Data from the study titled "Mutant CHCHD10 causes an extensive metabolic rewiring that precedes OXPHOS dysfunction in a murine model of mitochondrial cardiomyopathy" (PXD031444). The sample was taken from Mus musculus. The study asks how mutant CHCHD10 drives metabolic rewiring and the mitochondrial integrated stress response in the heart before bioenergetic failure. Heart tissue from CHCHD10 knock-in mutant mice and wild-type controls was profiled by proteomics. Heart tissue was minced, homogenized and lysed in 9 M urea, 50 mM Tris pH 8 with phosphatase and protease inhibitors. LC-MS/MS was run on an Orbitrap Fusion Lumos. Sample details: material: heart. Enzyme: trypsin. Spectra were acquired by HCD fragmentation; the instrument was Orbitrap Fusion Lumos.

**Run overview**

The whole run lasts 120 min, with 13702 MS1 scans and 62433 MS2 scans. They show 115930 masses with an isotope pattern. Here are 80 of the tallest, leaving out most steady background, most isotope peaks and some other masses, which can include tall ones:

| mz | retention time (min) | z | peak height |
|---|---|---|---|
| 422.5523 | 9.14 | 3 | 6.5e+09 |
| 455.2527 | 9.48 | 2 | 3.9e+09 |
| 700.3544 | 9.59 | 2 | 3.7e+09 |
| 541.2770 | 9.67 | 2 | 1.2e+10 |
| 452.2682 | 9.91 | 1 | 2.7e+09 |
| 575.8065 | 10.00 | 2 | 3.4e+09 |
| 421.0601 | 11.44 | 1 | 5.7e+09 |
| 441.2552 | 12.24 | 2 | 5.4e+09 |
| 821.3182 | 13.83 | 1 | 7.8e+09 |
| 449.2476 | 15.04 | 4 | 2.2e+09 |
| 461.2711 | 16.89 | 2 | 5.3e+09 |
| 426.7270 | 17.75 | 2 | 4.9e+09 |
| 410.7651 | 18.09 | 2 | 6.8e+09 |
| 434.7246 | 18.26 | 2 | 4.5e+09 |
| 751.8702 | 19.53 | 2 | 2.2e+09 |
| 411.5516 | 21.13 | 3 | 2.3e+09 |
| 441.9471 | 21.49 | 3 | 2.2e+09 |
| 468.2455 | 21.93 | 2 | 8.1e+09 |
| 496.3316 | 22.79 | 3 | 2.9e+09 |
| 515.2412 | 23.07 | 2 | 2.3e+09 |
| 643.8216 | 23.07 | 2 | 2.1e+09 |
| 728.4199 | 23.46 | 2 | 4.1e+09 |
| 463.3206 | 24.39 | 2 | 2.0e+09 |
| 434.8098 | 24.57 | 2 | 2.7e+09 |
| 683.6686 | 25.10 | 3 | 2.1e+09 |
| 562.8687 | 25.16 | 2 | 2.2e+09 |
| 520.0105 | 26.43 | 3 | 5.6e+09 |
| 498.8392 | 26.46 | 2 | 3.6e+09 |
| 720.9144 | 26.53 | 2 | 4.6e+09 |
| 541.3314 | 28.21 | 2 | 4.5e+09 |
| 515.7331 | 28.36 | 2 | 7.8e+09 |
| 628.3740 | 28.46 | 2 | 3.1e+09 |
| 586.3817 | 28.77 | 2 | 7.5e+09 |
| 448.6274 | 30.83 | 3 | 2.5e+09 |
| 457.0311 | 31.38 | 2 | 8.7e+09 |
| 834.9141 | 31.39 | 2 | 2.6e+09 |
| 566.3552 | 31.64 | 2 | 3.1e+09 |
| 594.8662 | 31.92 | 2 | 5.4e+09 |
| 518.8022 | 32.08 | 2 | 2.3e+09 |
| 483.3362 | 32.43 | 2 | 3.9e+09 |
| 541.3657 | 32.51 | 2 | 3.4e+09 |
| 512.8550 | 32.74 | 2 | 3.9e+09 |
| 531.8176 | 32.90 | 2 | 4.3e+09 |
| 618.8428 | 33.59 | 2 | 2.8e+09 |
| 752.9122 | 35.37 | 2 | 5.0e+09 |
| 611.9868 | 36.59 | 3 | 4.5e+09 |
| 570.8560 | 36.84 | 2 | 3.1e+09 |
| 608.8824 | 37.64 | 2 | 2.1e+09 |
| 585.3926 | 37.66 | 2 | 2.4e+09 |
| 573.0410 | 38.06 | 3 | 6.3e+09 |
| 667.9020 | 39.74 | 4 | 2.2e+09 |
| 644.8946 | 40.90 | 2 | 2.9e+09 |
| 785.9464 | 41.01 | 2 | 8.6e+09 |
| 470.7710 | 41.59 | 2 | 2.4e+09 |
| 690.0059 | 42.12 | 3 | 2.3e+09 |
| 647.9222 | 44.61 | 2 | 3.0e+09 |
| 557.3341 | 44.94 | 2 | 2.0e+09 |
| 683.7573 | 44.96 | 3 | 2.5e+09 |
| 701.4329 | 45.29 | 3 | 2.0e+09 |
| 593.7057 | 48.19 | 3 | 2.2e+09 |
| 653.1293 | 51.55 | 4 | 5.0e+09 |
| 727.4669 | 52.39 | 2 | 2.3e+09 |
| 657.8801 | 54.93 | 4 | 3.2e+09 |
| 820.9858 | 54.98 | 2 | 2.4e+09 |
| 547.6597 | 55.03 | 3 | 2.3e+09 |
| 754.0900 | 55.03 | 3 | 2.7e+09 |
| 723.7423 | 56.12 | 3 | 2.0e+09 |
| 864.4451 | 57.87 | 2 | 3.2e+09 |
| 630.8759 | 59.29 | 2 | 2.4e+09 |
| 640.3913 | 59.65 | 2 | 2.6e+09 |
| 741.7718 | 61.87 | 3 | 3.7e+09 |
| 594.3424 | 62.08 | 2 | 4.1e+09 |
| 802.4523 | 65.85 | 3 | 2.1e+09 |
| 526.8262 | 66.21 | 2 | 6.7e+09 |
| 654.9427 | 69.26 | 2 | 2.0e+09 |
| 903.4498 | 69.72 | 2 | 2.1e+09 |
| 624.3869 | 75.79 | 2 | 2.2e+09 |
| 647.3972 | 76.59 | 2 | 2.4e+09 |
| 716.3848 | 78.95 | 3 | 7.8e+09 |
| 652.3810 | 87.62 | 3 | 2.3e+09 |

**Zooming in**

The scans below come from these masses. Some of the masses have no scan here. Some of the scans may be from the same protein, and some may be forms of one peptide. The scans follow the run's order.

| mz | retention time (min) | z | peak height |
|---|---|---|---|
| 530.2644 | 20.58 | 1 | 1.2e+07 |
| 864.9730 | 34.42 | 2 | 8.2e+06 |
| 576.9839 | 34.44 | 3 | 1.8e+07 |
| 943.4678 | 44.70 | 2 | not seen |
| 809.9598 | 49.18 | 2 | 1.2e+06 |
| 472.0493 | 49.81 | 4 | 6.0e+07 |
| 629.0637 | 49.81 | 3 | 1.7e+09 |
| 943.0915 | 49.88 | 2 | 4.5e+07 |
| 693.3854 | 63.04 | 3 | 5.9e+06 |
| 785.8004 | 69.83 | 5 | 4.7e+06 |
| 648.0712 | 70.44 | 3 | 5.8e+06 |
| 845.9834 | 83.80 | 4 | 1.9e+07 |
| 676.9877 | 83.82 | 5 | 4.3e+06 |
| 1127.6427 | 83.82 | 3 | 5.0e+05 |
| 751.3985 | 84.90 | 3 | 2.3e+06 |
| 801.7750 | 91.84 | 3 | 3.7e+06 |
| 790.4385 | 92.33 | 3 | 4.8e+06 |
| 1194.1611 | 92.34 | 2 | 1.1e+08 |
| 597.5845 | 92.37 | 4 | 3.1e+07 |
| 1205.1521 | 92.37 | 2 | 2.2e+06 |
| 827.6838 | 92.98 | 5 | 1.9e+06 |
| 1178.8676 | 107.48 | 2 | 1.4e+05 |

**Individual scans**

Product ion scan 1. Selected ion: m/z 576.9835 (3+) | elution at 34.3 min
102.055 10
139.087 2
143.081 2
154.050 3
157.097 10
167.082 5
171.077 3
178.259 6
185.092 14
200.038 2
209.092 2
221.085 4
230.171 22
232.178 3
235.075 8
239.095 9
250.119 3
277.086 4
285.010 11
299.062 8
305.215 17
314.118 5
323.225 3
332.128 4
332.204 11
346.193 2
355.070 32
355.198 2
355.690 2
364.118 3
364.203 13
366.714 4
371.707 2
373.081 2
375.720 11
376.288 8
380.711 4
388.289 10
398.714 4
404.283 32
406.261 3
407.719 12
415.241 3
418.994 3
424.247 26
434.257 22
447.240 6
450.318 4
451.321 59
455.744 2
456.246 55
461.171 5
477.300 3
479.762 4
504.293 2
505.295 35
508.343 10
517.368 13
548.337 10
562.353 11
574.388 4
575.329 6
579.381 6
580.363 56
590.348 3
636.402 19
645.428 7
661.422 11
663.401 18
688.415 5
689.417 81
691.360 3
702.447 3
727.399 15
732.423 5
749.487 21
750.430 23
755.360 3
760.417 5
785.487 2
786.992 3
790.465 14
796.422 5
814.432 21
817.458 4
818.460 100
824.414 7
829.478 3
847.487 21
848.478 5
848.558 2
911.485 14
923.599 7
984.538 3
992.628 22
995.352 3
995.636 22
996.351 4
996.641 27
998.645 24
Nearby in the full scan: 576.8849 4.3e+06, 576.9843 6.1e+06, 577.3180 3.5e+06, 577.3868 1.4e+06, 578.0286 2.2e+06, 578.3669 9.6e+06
Match: [+304.2071]-EAALEPSM[+15.9949]EK[+304.2071] [99%]
From: Growth hormone-inducible transmembrane protein (Ghitm, Q91VC9)
Interpreted peaks: 451.321 y_1 | 580.363 y_2 | 727.399 y_3 | 364.203 y_3 2+ | 814.432 y_4 | 407.719 y_4 2+ | 911.485 y_5 | 456.246 y_5 2+ | 434.257 b_1 | 505.295 b_2 | 689.417 b_4 | 818.460 b_5 | 562.353 y_2-H2O | 663.401 y_3-CH4SO | 332.204 y_3-CH4SO 2+ | 355.198 y_3-H2O 2+ | 355.690 y_3-NH3 2+ | 750.430 y_4-CH4SO | 796.422 y_4-H2O | 375.720 y_4-CH4SO 2+ | 398.714 y_4-H2O 2+ | 847.487 y_5-CH4SO | 424.247 y_5-CH4SO 2+ | 447.240 y_5-H2O 2+ | 984.538 b_7-H2O | 406.261 a_1 | 477.300 a_2 | 548.337 a_3 | 661.422 a_4 | 790.465 a_5 | 143.081 internal AA | 157.097 internal PS-CO | 167.082 internal PS-H2O | 185.092 internal PS | 235.075 internal SM[+15.9949] | 277.086 internal M[+15.9949]E | 314.118 internal PSM[+15.9949]-H2O | 332.128 internal PSM[+15.9949] | 364.118 internal SM[+15.9949]E | 461.171 internal EPSM[+15.9949] | 102.055 imm E | 305.215 whole tag

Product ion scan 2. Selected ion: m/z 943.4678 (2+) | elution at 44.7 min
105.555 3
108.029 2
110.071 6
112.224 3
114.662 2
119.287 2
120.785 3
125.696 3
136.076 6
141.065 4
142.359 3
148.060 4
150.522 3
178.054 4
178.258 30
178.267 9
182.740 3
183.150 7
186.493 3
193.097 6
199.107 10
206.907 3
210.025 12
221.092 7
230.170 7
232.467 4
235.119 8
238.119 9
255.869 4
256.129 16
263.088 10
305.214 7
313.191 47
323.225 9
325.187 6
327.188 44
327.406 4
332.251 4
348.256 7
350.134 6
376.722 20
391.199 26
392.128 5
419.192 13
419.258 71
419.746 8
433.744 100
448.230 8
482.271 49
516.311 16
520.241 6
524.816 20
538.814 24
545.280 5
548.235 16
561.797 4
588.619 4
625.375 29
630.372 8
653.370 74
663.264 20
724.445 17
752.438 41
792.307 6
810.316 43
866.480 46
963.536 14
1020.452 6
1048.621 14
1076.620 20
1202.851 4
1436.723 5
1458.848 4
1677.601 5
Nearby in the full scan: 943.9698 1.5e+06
Match: [+304.2071]-NPHVNPLPTGYEDE [99%]
From: Cytochrome c oxidase subunit 6A1, mitochondrial (Cox6a1, P43024)
Interpreted peaks: 148.060 y_1 | 263.088 y_2 | 392.128 y_3 | 810.316 y_7 | 1020.452 y_9 | 419.258 b_1 | 516.311 b_2 | 653.370 b_3 | 752.438 b_4 | 866.480 b_5 | 963.536 b_6 | 1076.620 b_7 | 538.814 b_7 2+ | 792.307 y_7-H2O | 625.375 a_3 | 724.445 a_4 | 1048.621 a_7 | 238.119 internal PTG-H2O | 256.129 internal PTG | 325.187 internal NPL | 350.134 internal GYE | 419.192 internal PTGY | 448.230 internal PHVN | 545.280 internal PHVNP | 548.235 internal PTGYE | 663.264 internal PTGYED | 110.071 imm H | 136.076 imm Y | 305.214 whole tag

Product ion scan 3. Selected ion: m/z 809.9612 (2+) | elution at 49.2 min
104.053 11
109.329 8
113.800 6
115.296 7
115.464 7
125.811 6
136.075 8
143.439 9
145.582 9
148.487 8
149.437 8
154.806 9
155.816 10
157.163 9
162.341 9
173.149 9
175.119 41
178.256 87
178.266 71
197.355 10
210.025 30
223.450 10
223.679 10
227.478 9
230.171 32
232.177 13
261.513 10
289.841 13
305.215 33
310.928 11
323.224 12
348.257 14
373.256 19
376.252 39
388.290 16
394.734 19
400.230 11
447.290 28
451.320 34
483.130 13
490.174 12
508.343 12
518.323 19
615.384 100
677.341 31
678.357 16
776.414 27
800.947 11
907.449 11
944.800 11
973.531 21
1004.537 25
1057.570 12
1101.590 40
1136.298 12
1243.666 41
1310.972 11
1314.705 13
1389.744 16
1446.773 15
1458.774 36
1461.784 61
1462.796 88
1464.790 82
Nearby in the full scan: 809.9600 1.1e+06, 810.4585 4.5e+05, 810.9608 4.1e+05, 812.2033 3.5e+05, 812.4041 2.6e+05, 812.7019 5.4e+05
Match: [+304.2071]-AAAGAAATDLEVVR [99%]
From: GPI-anchor transamidase component PIGS (Pigs, Q6PD26)
Interpreted peaks: 175.119 y_1 | 373.256 y_3 | 615.384 y_5 | 973.531 y_9 | 1101.590 y_11 | 1243.666 y_13 | 376.252 b_1 | 447.290 b_2 | 518.323 b_3 | 1004.537 b_9 | 348.257 a_1 | 800.947 precursor-H2O 2+ | 305.215 whole tag

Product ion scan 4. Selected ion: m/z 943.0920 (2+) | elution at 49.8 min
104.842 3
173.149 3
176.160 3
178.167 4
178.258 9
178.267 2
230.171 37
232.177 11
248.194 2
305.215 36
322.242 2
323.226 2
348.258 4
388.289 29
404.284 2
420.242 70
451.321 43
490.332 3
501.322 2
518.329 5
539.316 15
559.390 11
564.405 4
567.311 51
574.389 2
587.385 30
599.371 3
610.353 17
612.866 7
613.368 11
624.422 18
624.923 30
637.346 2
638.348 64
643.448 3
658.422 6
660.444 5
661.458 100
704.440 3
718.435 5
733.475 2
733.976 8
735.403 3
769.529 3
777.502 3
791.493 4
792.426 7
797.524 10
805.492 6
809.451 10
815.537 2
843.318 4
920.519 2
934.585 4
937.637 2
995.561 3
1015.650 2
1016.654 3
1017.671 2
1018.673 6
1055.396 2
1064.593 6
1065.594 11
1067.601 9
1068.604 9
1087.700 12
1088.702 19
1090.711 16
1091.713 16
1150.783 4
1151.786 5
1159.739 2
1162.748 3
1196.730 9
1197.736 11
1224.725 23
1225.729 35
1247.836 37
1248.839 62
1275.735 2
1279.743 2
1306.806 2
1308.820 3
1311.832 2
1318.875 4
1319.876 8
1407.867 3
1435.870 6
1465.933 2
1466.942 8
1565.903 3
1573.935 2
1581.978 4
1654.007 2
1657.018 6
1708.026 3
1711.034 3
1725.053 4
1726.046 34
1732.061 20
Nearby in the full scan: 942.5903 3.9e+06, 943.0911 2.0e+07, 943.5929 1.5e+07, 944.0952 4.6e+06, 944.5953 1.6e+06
Match: [+304.2071]-DFAPGK[+304.2071]PLK[+304.2071] [99%]
From: Aconitate hydratase, mitochondrial (Aco2, Q99KI0)
Interpreted peaks: 451.321 y_1 | 564.405 y_2 | 661.458 y_3 | 1150.783 y_5 | 1247.836 y_6 | 624.422 y_6 2+ | 1318.875 y_7 | 1465.933 y_8 | 733.475 y_8 2+ | 420.242 b_1 | 567.311 b_2 | 638.348 b_3 | 735.403 b_4 | 792.426 b_5 | 1224.725 b_6 | 612.866 b_6 2+ | 643.448 y_3-H2O | 539.316 a_2 | 610.353 a_3 | 1196.730 a_6 | 934.585 precursor-NH3 2+ | 490.332 internal GK[+304.2071] | 587.385 internal PGK[+304.2071] | 658.422 internal APGK[+304.2071] | 797.524 internal PGK[+304.2071]PL | 305.215 whole tag | 1151.786 y_5 13C | 1197.736 a_6 13C | 1225.729 b_6 13C

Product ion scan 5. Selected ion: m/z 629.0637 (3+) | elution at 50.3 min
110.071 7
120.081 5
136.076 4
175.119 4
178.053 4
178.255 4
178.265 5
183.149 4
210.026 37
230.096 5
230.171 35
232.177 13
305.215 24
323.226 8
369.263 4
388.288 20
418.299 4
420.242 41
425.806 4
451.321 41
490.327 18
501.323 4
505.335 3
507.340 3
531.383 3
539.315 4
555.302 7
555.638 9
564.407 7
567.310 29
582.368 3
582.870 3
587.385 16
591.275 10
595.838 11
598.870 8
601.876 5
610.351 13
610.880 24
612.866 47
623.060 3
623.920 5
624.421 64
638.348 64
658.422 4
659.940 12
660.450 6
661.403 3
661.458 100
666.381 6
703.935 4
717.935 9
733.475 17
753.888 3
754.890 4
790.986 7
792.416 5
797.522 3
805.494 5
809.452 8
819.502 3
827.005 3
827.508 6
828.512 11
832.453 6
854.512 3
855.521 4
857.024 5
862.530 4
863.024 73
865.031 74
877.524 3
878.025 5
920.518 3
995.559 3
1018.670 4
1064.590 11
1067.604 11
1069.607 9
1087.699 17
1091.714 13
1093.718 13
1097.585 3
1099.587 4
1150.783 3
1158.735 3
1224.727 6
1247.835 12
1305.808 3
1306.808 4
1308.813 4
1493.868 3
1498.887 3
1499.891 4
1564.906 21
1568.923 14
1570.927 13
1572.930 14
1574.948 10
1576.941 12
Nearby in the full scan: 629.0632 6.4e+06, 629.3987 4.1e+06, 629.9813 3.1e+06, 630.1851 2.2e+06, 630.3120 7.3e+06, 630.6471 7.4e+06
Same neutral mass as scan 4, in a different charge state. The peaks in common include scan 4's b_6 2+, y_1, y_2, y_3, y_5, y_6, y_6 2+ and y_8 2+.
Match: [+304.2071]-DFAPGK[+304.2071]PLK[+304.2071] [99%]
From: Aconitate hydratase, mitochondrial (Aco2, Q99KI0)
Interpreted peaks: 451.321 y_1 | 564.407 y_2 | 661.458 y_3 | 1150.783 y_5 | 1247.835 y_6 | 624.421 y_6 2+ | 659.940 y_7 2+ | 733.475 y_8 2+ | 420.242 b_1 | 567.310 b_2 | 638.348 b_3 | 792.416 b_5 | 1224.727 b_6 | 612.866 b_6 2+ | 717.935 b_8 2+ | 539.315 a_2 | 610.351 a_3 | 623.060 precursor-H2O 3+ | 587.385 internal PGK[+304.2071] | 658.422 internal APGK[+304.2071] | 797.522 internal PGK[+304.2071]PL | 120.081 imm F | 305.215 whole tag

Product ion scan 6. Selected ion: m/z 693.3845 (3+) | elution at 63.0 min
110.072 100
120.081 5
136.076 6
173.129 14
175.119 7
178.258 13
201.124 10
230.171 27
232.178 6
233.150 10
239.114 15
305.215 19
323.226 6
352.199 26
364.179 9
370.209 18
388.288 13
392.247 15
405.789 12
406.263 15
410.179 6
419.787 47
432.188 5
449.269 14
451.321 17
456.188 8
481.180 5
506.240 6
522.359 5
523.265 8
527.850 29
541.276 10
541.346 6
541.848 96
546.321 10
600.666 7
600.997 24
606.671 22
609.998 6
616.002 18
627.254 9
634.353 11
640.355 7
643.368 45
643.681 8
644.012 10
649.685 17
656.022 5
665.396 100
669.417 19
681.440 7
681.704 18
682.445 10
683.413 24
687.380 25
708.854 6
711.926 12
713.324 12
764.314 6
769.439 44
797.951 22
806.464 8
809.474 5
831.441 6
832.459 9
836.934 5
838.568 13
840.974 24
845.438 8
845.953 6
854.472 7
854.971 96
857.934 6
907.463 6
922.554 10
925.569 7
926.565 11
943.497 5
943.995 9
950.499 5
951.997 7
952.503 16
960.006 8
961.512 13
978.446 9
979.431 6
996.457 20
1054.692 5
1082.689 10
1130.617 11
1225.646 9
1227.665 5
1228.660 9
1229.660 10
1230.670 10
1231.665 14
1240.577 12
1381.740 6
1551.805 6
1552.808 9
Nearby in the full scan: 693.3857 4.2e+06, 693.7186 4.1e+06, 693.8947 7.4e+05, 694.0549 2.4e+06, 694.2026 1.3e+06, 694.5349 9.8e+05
Match: [+304.2071]-TK[+304.2071]PFPWGDGNHTL [99%]
From: Cytochrome c oxidase subunit 6A1, mitochondrial (Cox6a1, P43024)
Interpreted peaks: 233.150 y_2 | 370.209 y_3 | 541.276 y_5 | 713.324 y_7 | 996.457 y_9 | 1240.577 y_11 | 406.263 b_1 | 838.568 b_2 | 419.787 b_2 2+ | 1082.689 b_4 | 541.848 b_4 2+ | 683.413 b_6 2+ | 711.926 b_7 2+ | 769.439 b_8 2+ | 797.951 b_9 2+ | 854.971 b_10 2+ | 352.199 y_3-H2O | 523.265 y_5-H2O | 978.446 y_9-H2O | 979.431 y_9-NH3 | 1054.692 a_4 | 687.380 precursor-H2O 3+ | 239.114 internal HT | 410.179 internal GNHT | 456.188 internal PWGD | 627.254 internal PWGDGN | 110.072 imm H | 120.081 imm F | 305.215 whole tag

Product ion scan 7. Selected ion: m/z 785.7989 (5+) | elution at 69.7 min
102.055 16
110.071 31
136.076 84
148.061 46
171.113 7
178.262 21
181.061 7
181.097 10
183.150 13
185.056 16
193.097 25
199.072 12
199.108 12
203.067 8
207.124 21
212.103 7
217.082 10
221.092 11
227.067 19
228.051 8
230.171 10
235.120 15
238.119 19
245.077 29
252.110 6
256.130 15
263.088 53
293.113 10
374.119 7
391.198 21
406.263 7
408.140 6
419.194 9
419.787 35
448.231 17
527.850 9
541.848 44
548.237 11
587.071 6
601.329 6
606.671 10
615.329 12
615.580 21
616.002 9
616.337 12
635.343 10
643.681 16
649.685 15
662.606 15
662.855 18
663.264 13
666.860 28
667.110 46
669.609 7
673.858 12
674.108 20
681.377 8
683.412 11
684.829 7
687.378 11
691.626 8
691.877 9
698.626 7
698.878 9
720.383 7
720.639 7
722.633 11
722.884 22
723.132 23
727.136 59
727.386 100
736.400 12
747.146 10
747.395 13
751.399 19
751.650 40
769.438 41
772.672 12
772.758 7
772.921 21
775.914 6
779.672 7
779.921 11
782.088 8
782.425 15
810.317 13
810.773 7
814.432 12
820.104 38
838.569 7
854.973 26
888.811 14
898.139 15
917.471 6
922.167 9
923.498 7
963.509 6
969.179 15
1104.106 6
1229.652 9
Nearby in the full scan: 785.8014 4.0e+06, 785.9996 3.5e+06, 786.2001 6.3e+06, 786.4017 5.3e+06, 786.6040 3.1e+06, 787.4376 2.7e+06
Relative to scan 6, the neutral mass is about 1846.83 Da heavier. Recurring here: scan 6's b_1, b_2, b_2 2+, b_4 2+, b_6 2+, b_8 2+ and b_10 2+.
Match: [+304.2071]-TK[+304.2071]PFPWGDGNHTLFHNPHVNPLPTGYEDE [99%]
From: Cytochrome c oxidase subunit 6A1, mitochondrial (Cox6a1, P43024)
Interpreted peaks: 148.061 y_1 | 263.088 y_2 | 810.317 y_7 | 406.263 b_1 | 838.569 b_2 | 419.787 b_2 2+ | 541.848 b_4 2+ | 683.412 b_6 2+ | 769.438 b_8 2+ | 854.973 b_10 2+ | 923.498 b_11 2+ | 616.002 b_11 3+ | 649.685 b_12 3+ | 687.378 b_13 3+ | 1104.106 b_14 2+ | 736.400 b_14 3+ | 782.088 b_15 3+ | 1229.652 b_16 2+ | 820.104 b_16 3+ | 898.139 b_18 3+ | 969.179 b_20 3+ | 245.077 y_2-H2O | 374.119 y_3-H2O | 238.119 internal PTG-H2O | 256.130 internal PTG | 408.140 internal YED | 419.194 internal PTGY | 448.231 internal NPHV | 548.237 internal PTGYE | 663.264 internal PTGYED | 102.055 imm E | 110.071 imm H | 136.076 imm Y | 616.337 b_11 3+ 13C | 782.425 b_15 3+ 13C

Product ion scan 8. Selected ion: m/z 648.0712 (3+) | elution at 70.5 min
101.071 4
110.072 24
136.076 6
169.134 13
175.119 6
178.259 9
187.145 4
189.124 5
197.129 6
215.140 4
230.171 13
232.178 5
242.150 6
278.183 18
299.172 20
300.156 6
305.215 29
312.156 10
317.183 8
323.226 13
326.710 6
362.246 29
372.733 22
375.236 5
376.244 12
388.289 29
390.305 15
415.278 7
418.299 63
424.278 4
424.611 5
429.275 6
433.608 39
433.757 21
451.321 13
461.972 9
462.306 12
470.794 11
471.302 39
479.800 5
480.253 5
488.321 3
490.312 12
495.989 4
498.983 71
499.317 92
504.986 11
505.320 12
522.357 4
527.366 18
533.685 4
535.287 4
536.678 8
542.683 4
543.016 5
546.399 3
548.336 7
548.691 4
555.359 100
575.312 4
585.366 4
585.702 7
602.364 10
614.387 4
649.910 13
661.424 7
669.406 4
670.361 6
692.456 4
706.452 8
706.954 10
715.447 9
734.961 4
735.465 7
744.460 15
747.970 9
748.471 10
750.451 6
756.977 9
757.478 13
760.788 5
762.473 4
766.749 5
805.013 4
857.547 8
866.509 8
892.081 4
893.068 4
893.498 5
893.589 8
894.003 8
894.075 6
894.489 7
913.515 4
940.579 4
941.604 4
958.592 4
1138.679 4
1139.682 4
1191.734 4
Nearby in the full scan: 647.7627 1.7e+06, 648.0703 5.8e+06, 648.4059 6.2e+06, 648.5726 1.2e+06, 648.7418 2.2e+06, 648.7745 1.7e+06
Match: [+304.2071]-IHPVDK[+304.2071]LTIQGL [99%]
From: Aconitate hydratase, mitochondrial (Aco2, Q99KI0)
Interpreted peaks: 189.124 y_2 | 317.183 y_3 | 1191.734 y_8 | 418.299 b_1 | 555.359 b_2 | 278.183 b_2 2+ | 326.710 b_3 2+ | 376.244 b_4 2+ | 866.509 b_5 | 433.757 b_5 2+ | 649.910 b_6 2+ | 706.452 b_7 2+ | 756.977 b_8 2+ | 299.172 y_3-H2O | 300.156 y_3-NH3 | 747.970 b_8-H2O 2+ | 390.305 a_1 | 527.366 a_2 | 312.156 internal PVD | 661.424 internal DK[+304.2071]L | 744.460 internal PVDK[+304.2071] | 762.473 internal DK[+304.2071]LT | 857.547 internal PVDK[+304.2071]L | 958.592 internal PVDK[+304.2071]LT | 101.071 imm Q | 110.072 imm H | 305.215 whole tag | 706.954 b_7 2+ 13C | 748.471 b_8-H2O 2+ 13C | 757.478 b_8 2+ 13C

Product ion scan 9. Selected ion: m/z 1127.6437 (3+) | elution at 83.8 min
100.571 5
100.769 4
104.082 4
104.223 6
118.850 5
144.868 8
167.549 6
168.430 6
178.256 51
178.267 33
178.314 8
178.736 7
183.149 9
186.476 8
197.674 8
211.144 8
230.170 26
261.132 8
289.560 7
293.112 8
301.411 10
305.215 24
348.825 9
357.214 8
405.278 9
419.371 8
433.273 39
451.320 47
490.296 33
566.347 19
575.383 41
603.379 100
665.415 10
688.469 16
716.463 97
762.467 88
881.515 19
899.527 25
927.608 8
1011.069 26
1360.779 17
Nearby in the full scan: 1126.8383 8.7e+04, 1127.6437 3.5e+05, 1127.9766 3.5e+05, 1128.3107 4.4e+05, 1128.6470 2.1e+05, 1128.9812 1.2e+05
Match: [+304.2071]-QGLLPLTFADPSDYNK[+304.2071]IHPVDK[+304.2071] [90%]
From: Aconitate hydratase, mitochondrial (Aco2, Q99KI0)
Interpreted peaks: 451.320 y_1 | 566.347 y_2 | 665.415 y_3 | 762.467 y_4 | 899.527 y_5 | 1011.069 y_12 2+ | 433.273 b_1 | 490.296 b_2 | 603.379 b_3 | 716.463 b_4 | 1360.779 b_10 | 881.515 y_5-H2O | 405.278 a_1 | 575.383 a_3 | 688.469 a_4 | 183.149 internal LP-CO | 211.144 internal LP | 305.215 whole tag

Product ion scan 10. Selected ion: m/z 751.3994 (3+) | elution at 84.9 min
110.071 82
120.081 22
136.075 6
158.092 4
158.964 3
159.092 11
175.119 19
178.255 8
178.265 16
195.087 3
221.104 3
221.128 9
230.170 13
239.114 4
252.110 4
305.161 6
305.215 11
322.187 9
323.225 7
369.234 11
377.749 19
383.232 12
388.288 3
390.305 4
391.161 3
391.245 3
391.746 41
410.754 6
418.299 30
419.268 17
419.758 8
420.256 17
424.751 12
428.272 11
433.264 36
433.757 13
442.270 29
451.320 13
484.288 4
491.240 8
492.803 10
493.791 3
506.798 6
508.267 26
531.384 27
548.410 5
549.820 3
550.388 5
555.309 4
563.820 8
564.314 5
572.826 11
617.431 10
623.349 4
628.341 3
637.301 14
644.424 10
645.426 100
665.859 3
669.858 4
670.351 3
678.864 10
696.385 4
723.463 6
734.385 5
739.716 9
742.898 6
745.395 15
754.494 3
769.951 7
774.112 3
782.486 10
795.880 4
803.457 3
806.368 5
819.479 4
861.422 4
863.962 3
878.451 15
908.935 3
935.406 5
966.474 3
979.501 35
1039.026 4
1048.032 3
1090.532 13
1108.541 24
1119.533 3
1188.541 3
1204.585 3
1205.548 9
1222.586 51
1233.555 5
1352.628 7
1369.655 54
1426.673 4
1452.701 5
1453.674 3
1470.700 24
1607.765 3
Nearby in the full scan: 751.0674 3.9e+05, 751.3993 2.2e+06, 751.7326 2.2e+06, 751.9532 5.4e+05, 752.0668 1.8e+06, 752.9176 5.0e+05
Match: [+304.2071]-LLNHTFNETQIEWFR [99%]
From: Aconitate hydratase, mitochondrial (Aco2, Q99KI0)
Interpreted peaks: 175.119 y_1 | 322.187 y_2 | 508.267 y_3 | 878.451 y_6 | 979.501 y_7 | 1108.541 y_8 | 1222.586 y_9 | 1369.655 y_10 | 1470.700 y_11 | 1607.765 y_12 | 418.299 b_1 | 531.384 b_2 | 645.426 b_3 | 782.486 b_4 | 391.746 b_4 2+ | 442.270 b_5 2+ | 572.826 b_7 2+ | 158.092 y_1-NH3 | 305.161 y_2-NH3 | 491.240 y_3-NH3 | 1090.532 y_8-H2O | 1204.585 y_9-H2O | 1352.628 y_10-NH3 | 1452.701 y_11-H2O | 1453.674 y_11-NH3 | 908.935 y_14-H2O 2+ | 383.232 b_4-NH3 2+ | 433.264 b_5-H2O 2+ | 433.757 b_5-NH3 2+ | 506.798 b_6-H2O 2+ | 563.820 b_7-H2O 2+ | 564.314 b_7-NH3 2+ | 628.341 b_8-H2O 2+ | 678.864 b_9-H2O 2+ | 742.898 b_10-H2O 2+ | 863.962 b_12-H2O 2+ | 390.305 a_1 | 617.431 a_3 | 754.494 a_4 | 745.395 precursor-H2O 3+ | 221.104 internal HT-H2O | 239.114 internal HT | 252.110 internal NH | 391.161 internal FNE | 110.071 imm H | 120.081 imm F | 159.092 imm W | 305.215 whole tag

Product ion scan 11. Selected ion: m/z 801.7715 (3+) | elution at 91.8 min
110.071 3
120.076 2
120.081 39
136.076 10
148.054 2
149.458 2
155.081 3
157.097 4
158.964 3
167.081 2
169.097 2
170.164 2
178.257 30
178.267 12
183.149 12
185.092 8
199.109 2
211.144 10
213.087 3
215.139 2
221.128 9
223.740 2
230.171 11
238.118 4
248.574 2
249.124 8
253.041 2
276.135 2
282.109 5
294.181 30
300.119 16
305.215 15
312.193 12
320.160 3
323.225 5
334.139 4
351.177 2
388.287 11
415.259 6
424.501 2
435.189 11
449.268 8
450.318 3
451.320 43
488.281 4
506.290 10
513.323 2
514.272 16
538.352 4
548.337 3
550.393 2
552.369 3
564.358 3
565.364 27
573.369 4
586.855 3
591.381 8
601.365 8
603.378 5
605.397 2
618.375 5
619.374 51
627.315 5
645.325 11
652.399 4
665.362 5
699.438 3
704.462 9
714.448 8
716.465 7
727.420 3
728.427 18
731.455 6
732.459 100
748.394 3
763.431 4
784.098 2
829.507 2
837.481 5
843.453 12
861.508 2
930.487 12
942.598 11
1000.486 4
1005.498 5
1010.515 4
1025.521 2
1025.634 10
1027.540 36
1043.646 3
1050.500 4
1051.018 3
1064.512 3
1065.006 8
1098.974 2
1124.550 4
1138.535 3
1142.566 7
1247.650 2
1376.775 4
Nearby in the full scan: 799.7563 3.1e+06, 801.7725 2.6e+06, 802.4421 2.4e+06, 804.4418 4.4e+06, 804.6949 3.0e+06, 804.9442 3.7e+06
Match: no peptide assigned

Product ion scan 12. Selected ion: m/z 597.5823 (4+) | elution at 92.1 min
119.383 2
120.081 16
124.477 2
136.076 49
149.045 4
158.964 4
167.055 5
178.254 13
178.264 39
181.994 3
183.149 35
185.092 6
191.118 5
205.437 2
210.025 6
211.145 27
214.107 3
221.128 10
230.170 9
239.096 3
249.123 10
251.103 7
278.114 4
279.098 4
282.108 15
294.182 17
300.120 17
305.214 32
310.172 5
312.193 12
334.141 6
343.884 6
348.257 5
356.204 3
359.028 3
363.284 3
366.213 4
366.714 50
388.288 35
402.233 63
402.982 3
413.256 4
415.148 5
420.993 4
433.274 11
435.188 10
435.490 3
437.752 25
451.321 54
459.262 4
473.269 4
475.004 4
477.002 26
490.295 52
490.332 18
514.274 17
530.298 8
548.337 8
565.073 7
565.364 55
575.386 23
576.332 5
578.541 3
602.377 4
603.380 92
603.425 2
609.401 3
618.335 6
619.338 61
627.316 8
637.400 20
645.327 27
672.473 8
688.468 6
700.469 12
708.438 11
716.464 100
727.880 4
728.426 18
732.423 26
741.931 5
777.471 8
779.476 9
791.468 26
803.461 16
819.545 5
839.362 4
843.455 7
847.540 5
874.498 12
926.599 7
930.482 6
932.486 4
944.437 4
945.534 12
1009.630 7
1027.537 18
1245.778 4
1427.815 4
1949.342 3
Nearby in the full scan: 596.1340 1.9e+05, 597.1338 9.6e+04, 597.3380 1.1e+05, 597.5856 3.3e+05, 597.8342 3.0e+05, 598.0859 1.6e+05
Compared with scan 9, this peptide measures about 993.61 Da lighter. The peaks in common include scan 9's b_1, b_2, b_3, b_4 and y_1. Shifted by that mass, divided by the ion's charge: that scan's y_12 2+ to 514.274 (y_6 2+ here).
Match: [+304.2071]-QGLLPLTFADPSDYNK[+304.2071] [99%]
From: Aconitate hydratase, mitochondrial (Aco2, Q99KI0)
Interpreted peaks: 451.321 y_1 | 565.364 y_2 | 728.426 y_3 | 843.455 y_4 | 930.482 y_5 | 1027.537 y_6 | 514.274 y_6 2+ | 433.274 b_1 | 490.295 b_2 | 603.380 b_3 | 716.464 b_4 | 926.599 b_6 | 548.337 y_2-NH3 | 356.204 y_3-NH3 2+ | 473.269 b_2-NH3 | 1009.630 b_7-H2O | 575.386 a_3 | 688.468 a_4 | 282.108 internal DPS-H2O | 294.182 internal PLT-H2O | 300.120 internal DPS | 312.193 internal PLT | 334.141 internal FAD | 415.148 internal DPSD | 435.188 internal TFAD | 459.262 internal PLTF | 530.298 internal PLTFA | 645.327 internal PLTFAD | 120.081 imm F | 136.076 imm Y | 305.214 whole tag

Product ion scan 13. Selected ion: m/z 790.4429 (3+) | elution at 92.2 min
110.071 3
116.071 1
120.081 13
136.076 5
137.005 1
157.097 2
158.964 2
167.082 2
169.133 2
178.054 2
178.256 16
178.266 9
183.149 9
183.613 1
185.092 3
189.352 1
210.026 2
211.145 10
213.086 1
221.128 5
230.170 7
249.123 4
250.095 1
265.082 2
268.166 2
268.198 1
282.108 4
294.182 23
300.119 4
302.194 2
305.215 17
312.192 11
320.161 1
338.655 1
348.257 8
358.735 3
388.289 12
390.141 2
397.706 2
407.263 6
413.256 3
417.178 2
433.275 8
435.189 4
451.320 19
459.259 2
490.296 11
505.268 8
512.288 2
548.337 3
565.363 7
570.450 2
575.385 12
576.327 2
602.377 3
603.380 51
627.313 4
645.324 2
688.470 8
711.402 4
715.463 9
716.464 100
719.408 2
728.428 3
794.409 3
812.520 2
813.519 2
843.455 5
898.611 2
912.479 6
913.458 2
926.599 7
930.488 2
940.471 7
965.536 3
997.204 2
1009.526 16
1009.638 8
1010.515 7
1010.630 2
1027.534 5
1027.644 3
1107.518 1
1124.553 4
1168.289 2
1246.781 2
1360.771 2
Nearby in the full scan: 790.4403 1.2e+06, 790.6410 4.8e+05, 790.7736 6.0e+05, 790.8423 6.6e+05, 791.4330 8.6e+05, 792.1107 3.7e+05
Against scan 12, the neutral mass is about 17.99 Da lighter. Shared peaks include scan 12's b_2, b_3, b_4, b_6, y_1, y_2, y_3 and y_4. Moved by the same mass, divided by the ion's charge: that scan's y_5 to 912.479, y_6 to 1009.526, y_6 2+ to 505.268.
Match: [+304.2071]-QGLLPLTFADPS[-18.0106]DYNK[+304.2071] [55%]; else [+304.2071]-QGLLPLTFAD[-18.0106]PSDYNK[+304.2071] [25%]; else [+304.2071]-QGLLPLTFADPSD[-18.0106]YNK[+304.2071] [5%]; else something unlisted [15%]
From: Aconitate hydratase, mitochondrial (Aco2, Q99KI0)
Interpreted peaks (best match): 451.320 y_1 | 565.363 y_2 | 728.428 y_3 | 843.455 y_4 | 912.479 y_5 | 1009.526 y_6 | 505.268 y_6 2+ | 1124.553 y_7 | 433.275 b_1 | 490.296 b_2 | 603.380 b_3 | 716.464 b_4 | 813.519 b_5 | 926.599 b_6 | 1027.644 b_7 | 1360.771 b_10 | 548.337 y_2-NH3 | 711.402 y_3-NH3 | 1107.518 y_7-NH3 | 1009.638 b_7-H2O | 1010.630 b_7-NH3 | 575.385 a_3 | 688.470 a_4 | 898.611 a_6 | 167.082 internal PS[-18.0106] | 183.149 internal LP-CO | 185.092 internal DP-CO | 211.145 internal LP | 213.086 internal DP | 221.128 internal TF-CO | 249.123 internal TF | 282.108 internal DPS[-18.0106] | 294.182 internal PLT-H2O | 312.192 internal PLT | 320.161 internal TFA | 435.189 internal TFAD | 459.259 internal PLTF | 645.324 internal PLTFAD | 120.081 imm F | 136.076 imm Y | 305.215 whole tag

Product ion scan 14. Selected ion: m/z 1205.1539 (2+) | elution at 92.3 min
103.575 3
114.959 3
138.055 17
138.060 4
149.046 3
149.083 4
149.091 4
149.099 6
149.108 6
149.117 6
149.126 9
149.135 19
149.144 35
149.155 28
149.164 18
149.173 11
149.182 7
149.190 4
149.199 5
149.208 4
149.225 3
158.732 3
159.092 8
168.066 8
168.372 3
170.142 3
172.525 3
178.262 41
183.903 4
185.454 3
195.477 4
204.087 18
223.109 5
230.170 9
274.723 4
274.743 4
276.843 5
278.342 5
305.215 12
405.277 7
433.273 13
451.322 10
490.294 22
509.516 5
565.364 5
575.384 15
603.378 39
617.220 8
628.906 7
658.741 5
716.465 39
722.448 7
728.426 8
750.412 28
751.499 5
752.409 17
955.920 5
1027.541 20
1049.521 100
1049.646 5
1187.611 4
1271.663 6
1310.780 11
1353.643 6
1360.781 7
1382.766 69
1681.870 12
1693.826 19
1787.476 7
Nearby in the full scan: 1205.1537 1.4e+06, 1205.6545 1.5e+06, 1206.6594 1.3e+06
Relative to scan 12, the neutral mass is about 21.99 Da heavier. The peaks in common include that scan's b_1, b_2, b_3, b_4, y_1, y_2 and y_3. Moved by the same mass: that scan's y_6 to 1049.521.
Match: [+304.2071]-QGLLPLTFADPSDYNK[+304.2071] with a sodium ion in place of a proton (+21.982 Da) (unlocalised) [90%]
From: Aconitate hydratase, mitochondrial (Aco2, Q99KI0)
Interpreted peaks: 451.322 y_1 | 565.364 y_2 | 728.426 y_3 | 1049.521 y_6 | 1693.826 y_12 | 433.273 b_1 | 490.294 b_2 | 603.378 b_3 | 716.465 b_4 | 1360.781 b_10 | 1681.870 b_13 | 405.277 a_1 | 575.384 a_3 | 305.215 whole tag

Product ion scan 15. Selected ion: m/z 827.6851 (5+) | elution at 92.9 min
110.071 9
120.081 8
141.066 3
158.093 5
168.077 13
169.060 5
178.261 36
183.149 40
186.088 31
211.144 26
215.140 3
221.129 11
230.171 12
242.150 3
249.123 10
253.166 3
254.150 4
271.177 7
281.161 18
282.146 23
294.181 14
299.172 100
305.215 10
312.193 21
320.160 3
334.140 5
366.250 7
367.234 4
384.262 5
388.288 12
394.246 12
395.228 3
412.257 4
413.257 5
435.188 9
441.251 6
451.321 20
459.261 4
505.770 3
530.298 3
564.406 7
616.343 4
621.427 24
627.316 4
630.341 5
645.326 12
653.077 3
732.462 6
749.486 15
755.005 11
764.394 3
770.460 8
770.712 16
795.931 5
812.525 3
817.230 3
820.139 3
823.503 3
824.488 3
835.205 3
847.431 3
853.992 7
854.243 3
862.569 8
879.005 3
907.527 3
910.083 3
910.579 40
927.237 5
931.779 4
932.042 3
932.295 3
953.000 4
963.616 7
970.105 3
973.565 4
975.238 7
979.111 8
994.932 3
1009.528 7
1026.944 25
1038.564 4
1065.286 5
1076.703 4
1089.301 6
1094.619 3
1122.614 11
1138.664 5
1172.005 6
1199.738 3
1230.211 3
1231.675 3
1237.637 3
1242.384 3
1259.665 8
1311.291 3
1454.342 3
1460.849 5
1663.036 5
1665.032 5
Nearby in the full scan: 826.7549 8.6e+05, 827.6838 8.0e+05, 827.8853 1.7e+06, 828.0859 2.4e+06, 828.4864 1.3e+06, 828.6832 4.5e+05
Match: QGLLPLTFADPSDYNK[+304.2071]IHPVDK[+304.2071]LTIQGLK[+304.2071] [99%]
From: Aconitate hydratase, mitochondrial (Aco2, Q99KI0)
Interpreted peaks: 451.321 y_1 | 564.406 y_2 | 621.427 y_3 | 749.486 y_4 | 862.569 y_5 | 963.616 y_6 | 1076.703 y_7 | 755.005 y_8 2+ | 812.525 y_9 2+ | 910.579 y_11 2+ | 979.111 y_12 2+ | 653.077 y_12 3+ | 927.237 y_16 3+ | 1026.944 y_19 3+ | 1065.286 y_20 3+ | 186.088 b_2 | 299.172 b_3 | 412.257 b_4 | 732.462 y_4-NH3 | 970.105 y_12-H2O 2+ | 168.077 b_2-H2O | 169.060 b_2-NH3 | 281.161 b_3-H2O | 282.146 b_3-NH3 | 394.246 b_4-H2O | 395.228 b_4-NH3 | 1038.564 b_10-H2O | 158.093 a_2 | 271.177 a_3 | 384.262 a_4 | 183.149 internal LP-CO | 211.144 internal LP | 215.140 internal LT | 221.129 internal TF-CO | 242.150 internal IQ | 249.123 internal TF | 294.181 internal PLT-H2O | 312.193 internal PLT | 320.160 internal TFA | 334.140 internal FAD | 435.188 internal TFAD | 459.261 internal PLTF | 530.298 internal PLTFA | 645.326 internal PLTFAD | 823.503 internal YNK[+304.2071]I | 1009.528 internal PSDYNK[+304.2071] | 110.071 imm H | 120.081 imm F | 305.215 whole tag

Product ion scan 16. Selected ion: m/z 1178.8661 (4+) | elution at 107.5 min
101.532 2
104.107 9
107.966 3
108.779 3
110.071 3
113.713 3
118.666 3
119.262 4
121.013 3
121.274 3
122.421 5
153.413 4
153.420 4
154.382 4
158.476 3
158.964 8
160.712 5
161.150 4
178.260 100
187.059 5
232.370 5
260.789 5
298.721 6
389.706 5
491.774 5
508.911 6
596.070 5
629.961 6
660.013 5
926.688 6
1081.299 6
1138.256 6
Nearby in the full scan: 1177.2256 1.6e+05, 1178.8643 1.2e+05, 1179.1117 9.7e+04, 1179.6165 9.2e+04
Match: not identified

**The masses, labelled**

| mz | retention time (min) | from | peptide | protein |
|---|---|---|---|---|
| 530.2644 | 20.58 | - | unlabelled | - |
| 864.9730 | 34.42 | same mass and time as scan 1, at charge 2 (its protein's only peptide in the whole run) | [+304.2071]-EAALEPSM[+15.9949]EK[+304.2071] | Ghitm (rests on one peptide) |
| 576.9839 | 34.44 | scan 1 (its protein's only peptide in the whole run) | [+304.2071]-EAALEPSM[+15.9949]EK[+304.2071] | Ghitm (rests on one peptide) |
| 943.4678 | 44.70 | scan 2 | [+304.2071]-NPHVNPLPTGYEDE | Cox6a1 |
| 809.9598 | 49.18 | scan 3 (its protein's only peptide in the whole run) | [+304.2071]-AAAGAAATDLEVVR | Pigs (rests on one peptide) |
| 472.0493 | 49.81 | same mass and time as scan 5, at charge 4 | [+304.2071]-DFAPGK[+304.2071]PLK[+304.2071] | Aco2 |
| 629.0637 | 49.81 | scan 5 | [+304.2071]-DFAPGK[+304.2071]PLK[+304.2071] | Aco2 |
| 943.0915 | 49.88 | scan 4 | [+304.2071]-DFAPGK[+304.2071]PLK[+304.2071] | Aco2 |
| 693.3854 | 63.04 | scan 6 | [+304.2071]-TK[+304.2071]PFPWGDGNHTL | Cox6a1 |
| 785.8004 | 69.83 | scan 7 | [+304.2071]-TK[+304.2071]PFPWGDGNHTLFHNPHVNPLPTGYEDE | Cox6a1 |
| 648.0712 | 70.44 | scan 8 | [+304.2071]-IHPVDK[+304.2071]LTIQGL | Aco2 |
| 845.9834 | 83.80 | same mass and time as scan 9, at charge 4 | [+304.2071]-QGLLPLTFADPSDYNK[+304.2071]IHPVDK[+304.2071] | Aco2 |
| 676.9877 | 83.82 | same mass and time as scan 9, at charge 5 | [+304.2071]-QGLLPLTFADPSDYNK[+304.2071]IHPVDK[+304.2071] | Aco2 |
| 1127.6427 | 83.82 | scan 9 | [+304.2071]-QGLLPLTFADPSDYNK[+304.2071]IHPVDK[+304.2071] | Aco2 |
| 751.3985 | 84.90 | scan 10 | [+304.2071]-LLNHTFNETQIEWFR | Aco2 |
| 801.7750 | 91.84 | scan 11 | unlabelled | - |
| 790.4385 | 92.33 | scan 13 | [+304.2071]-QGLLPLTFADPS[-18.0106]DYNK[+304.2071] (site uncertain) | Aco2 |
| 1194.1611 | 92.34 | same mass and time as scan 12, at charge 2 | [+304.2071]-QGLLPLTFADPSDYNK[+304.2071] | Aco2 |
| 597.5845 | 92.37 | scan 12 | [+304.2071]-QGLLPLTFADPSDYNK[+304.2071] | Aco2 |
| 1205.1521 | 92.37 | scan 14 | [+304.2071]-QGLLPLTFADPSDYNK[+304.2071] plus a sodium ion in place of a proton (+21.982 Da), site not determined | Aco2 |
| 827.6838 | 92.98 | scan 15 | QGLLPLTFADPSDYNK[+304.2071]IHPVDK[+304.2071]LTIQGLK[+304.2071] | Aco2 |
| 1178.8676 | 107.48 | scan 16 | unlabelled | - |

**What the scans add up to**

- Scans 2, 6 and 7: 3 peptides of Cytochrome c oxidase subunit 6A1, mitochondrial (Cox6a1, P43024). These scans cover residues 83-111 of its 111 residues.
- Scans 4, 5, 8, 9, 10, 12, 13, 14 and 15: 6 peptides of Aconitate hydratase, mitochondrial (Aco2, Q99KI0). These scans cover residues 702-739 and 753-767 of its 780 residues.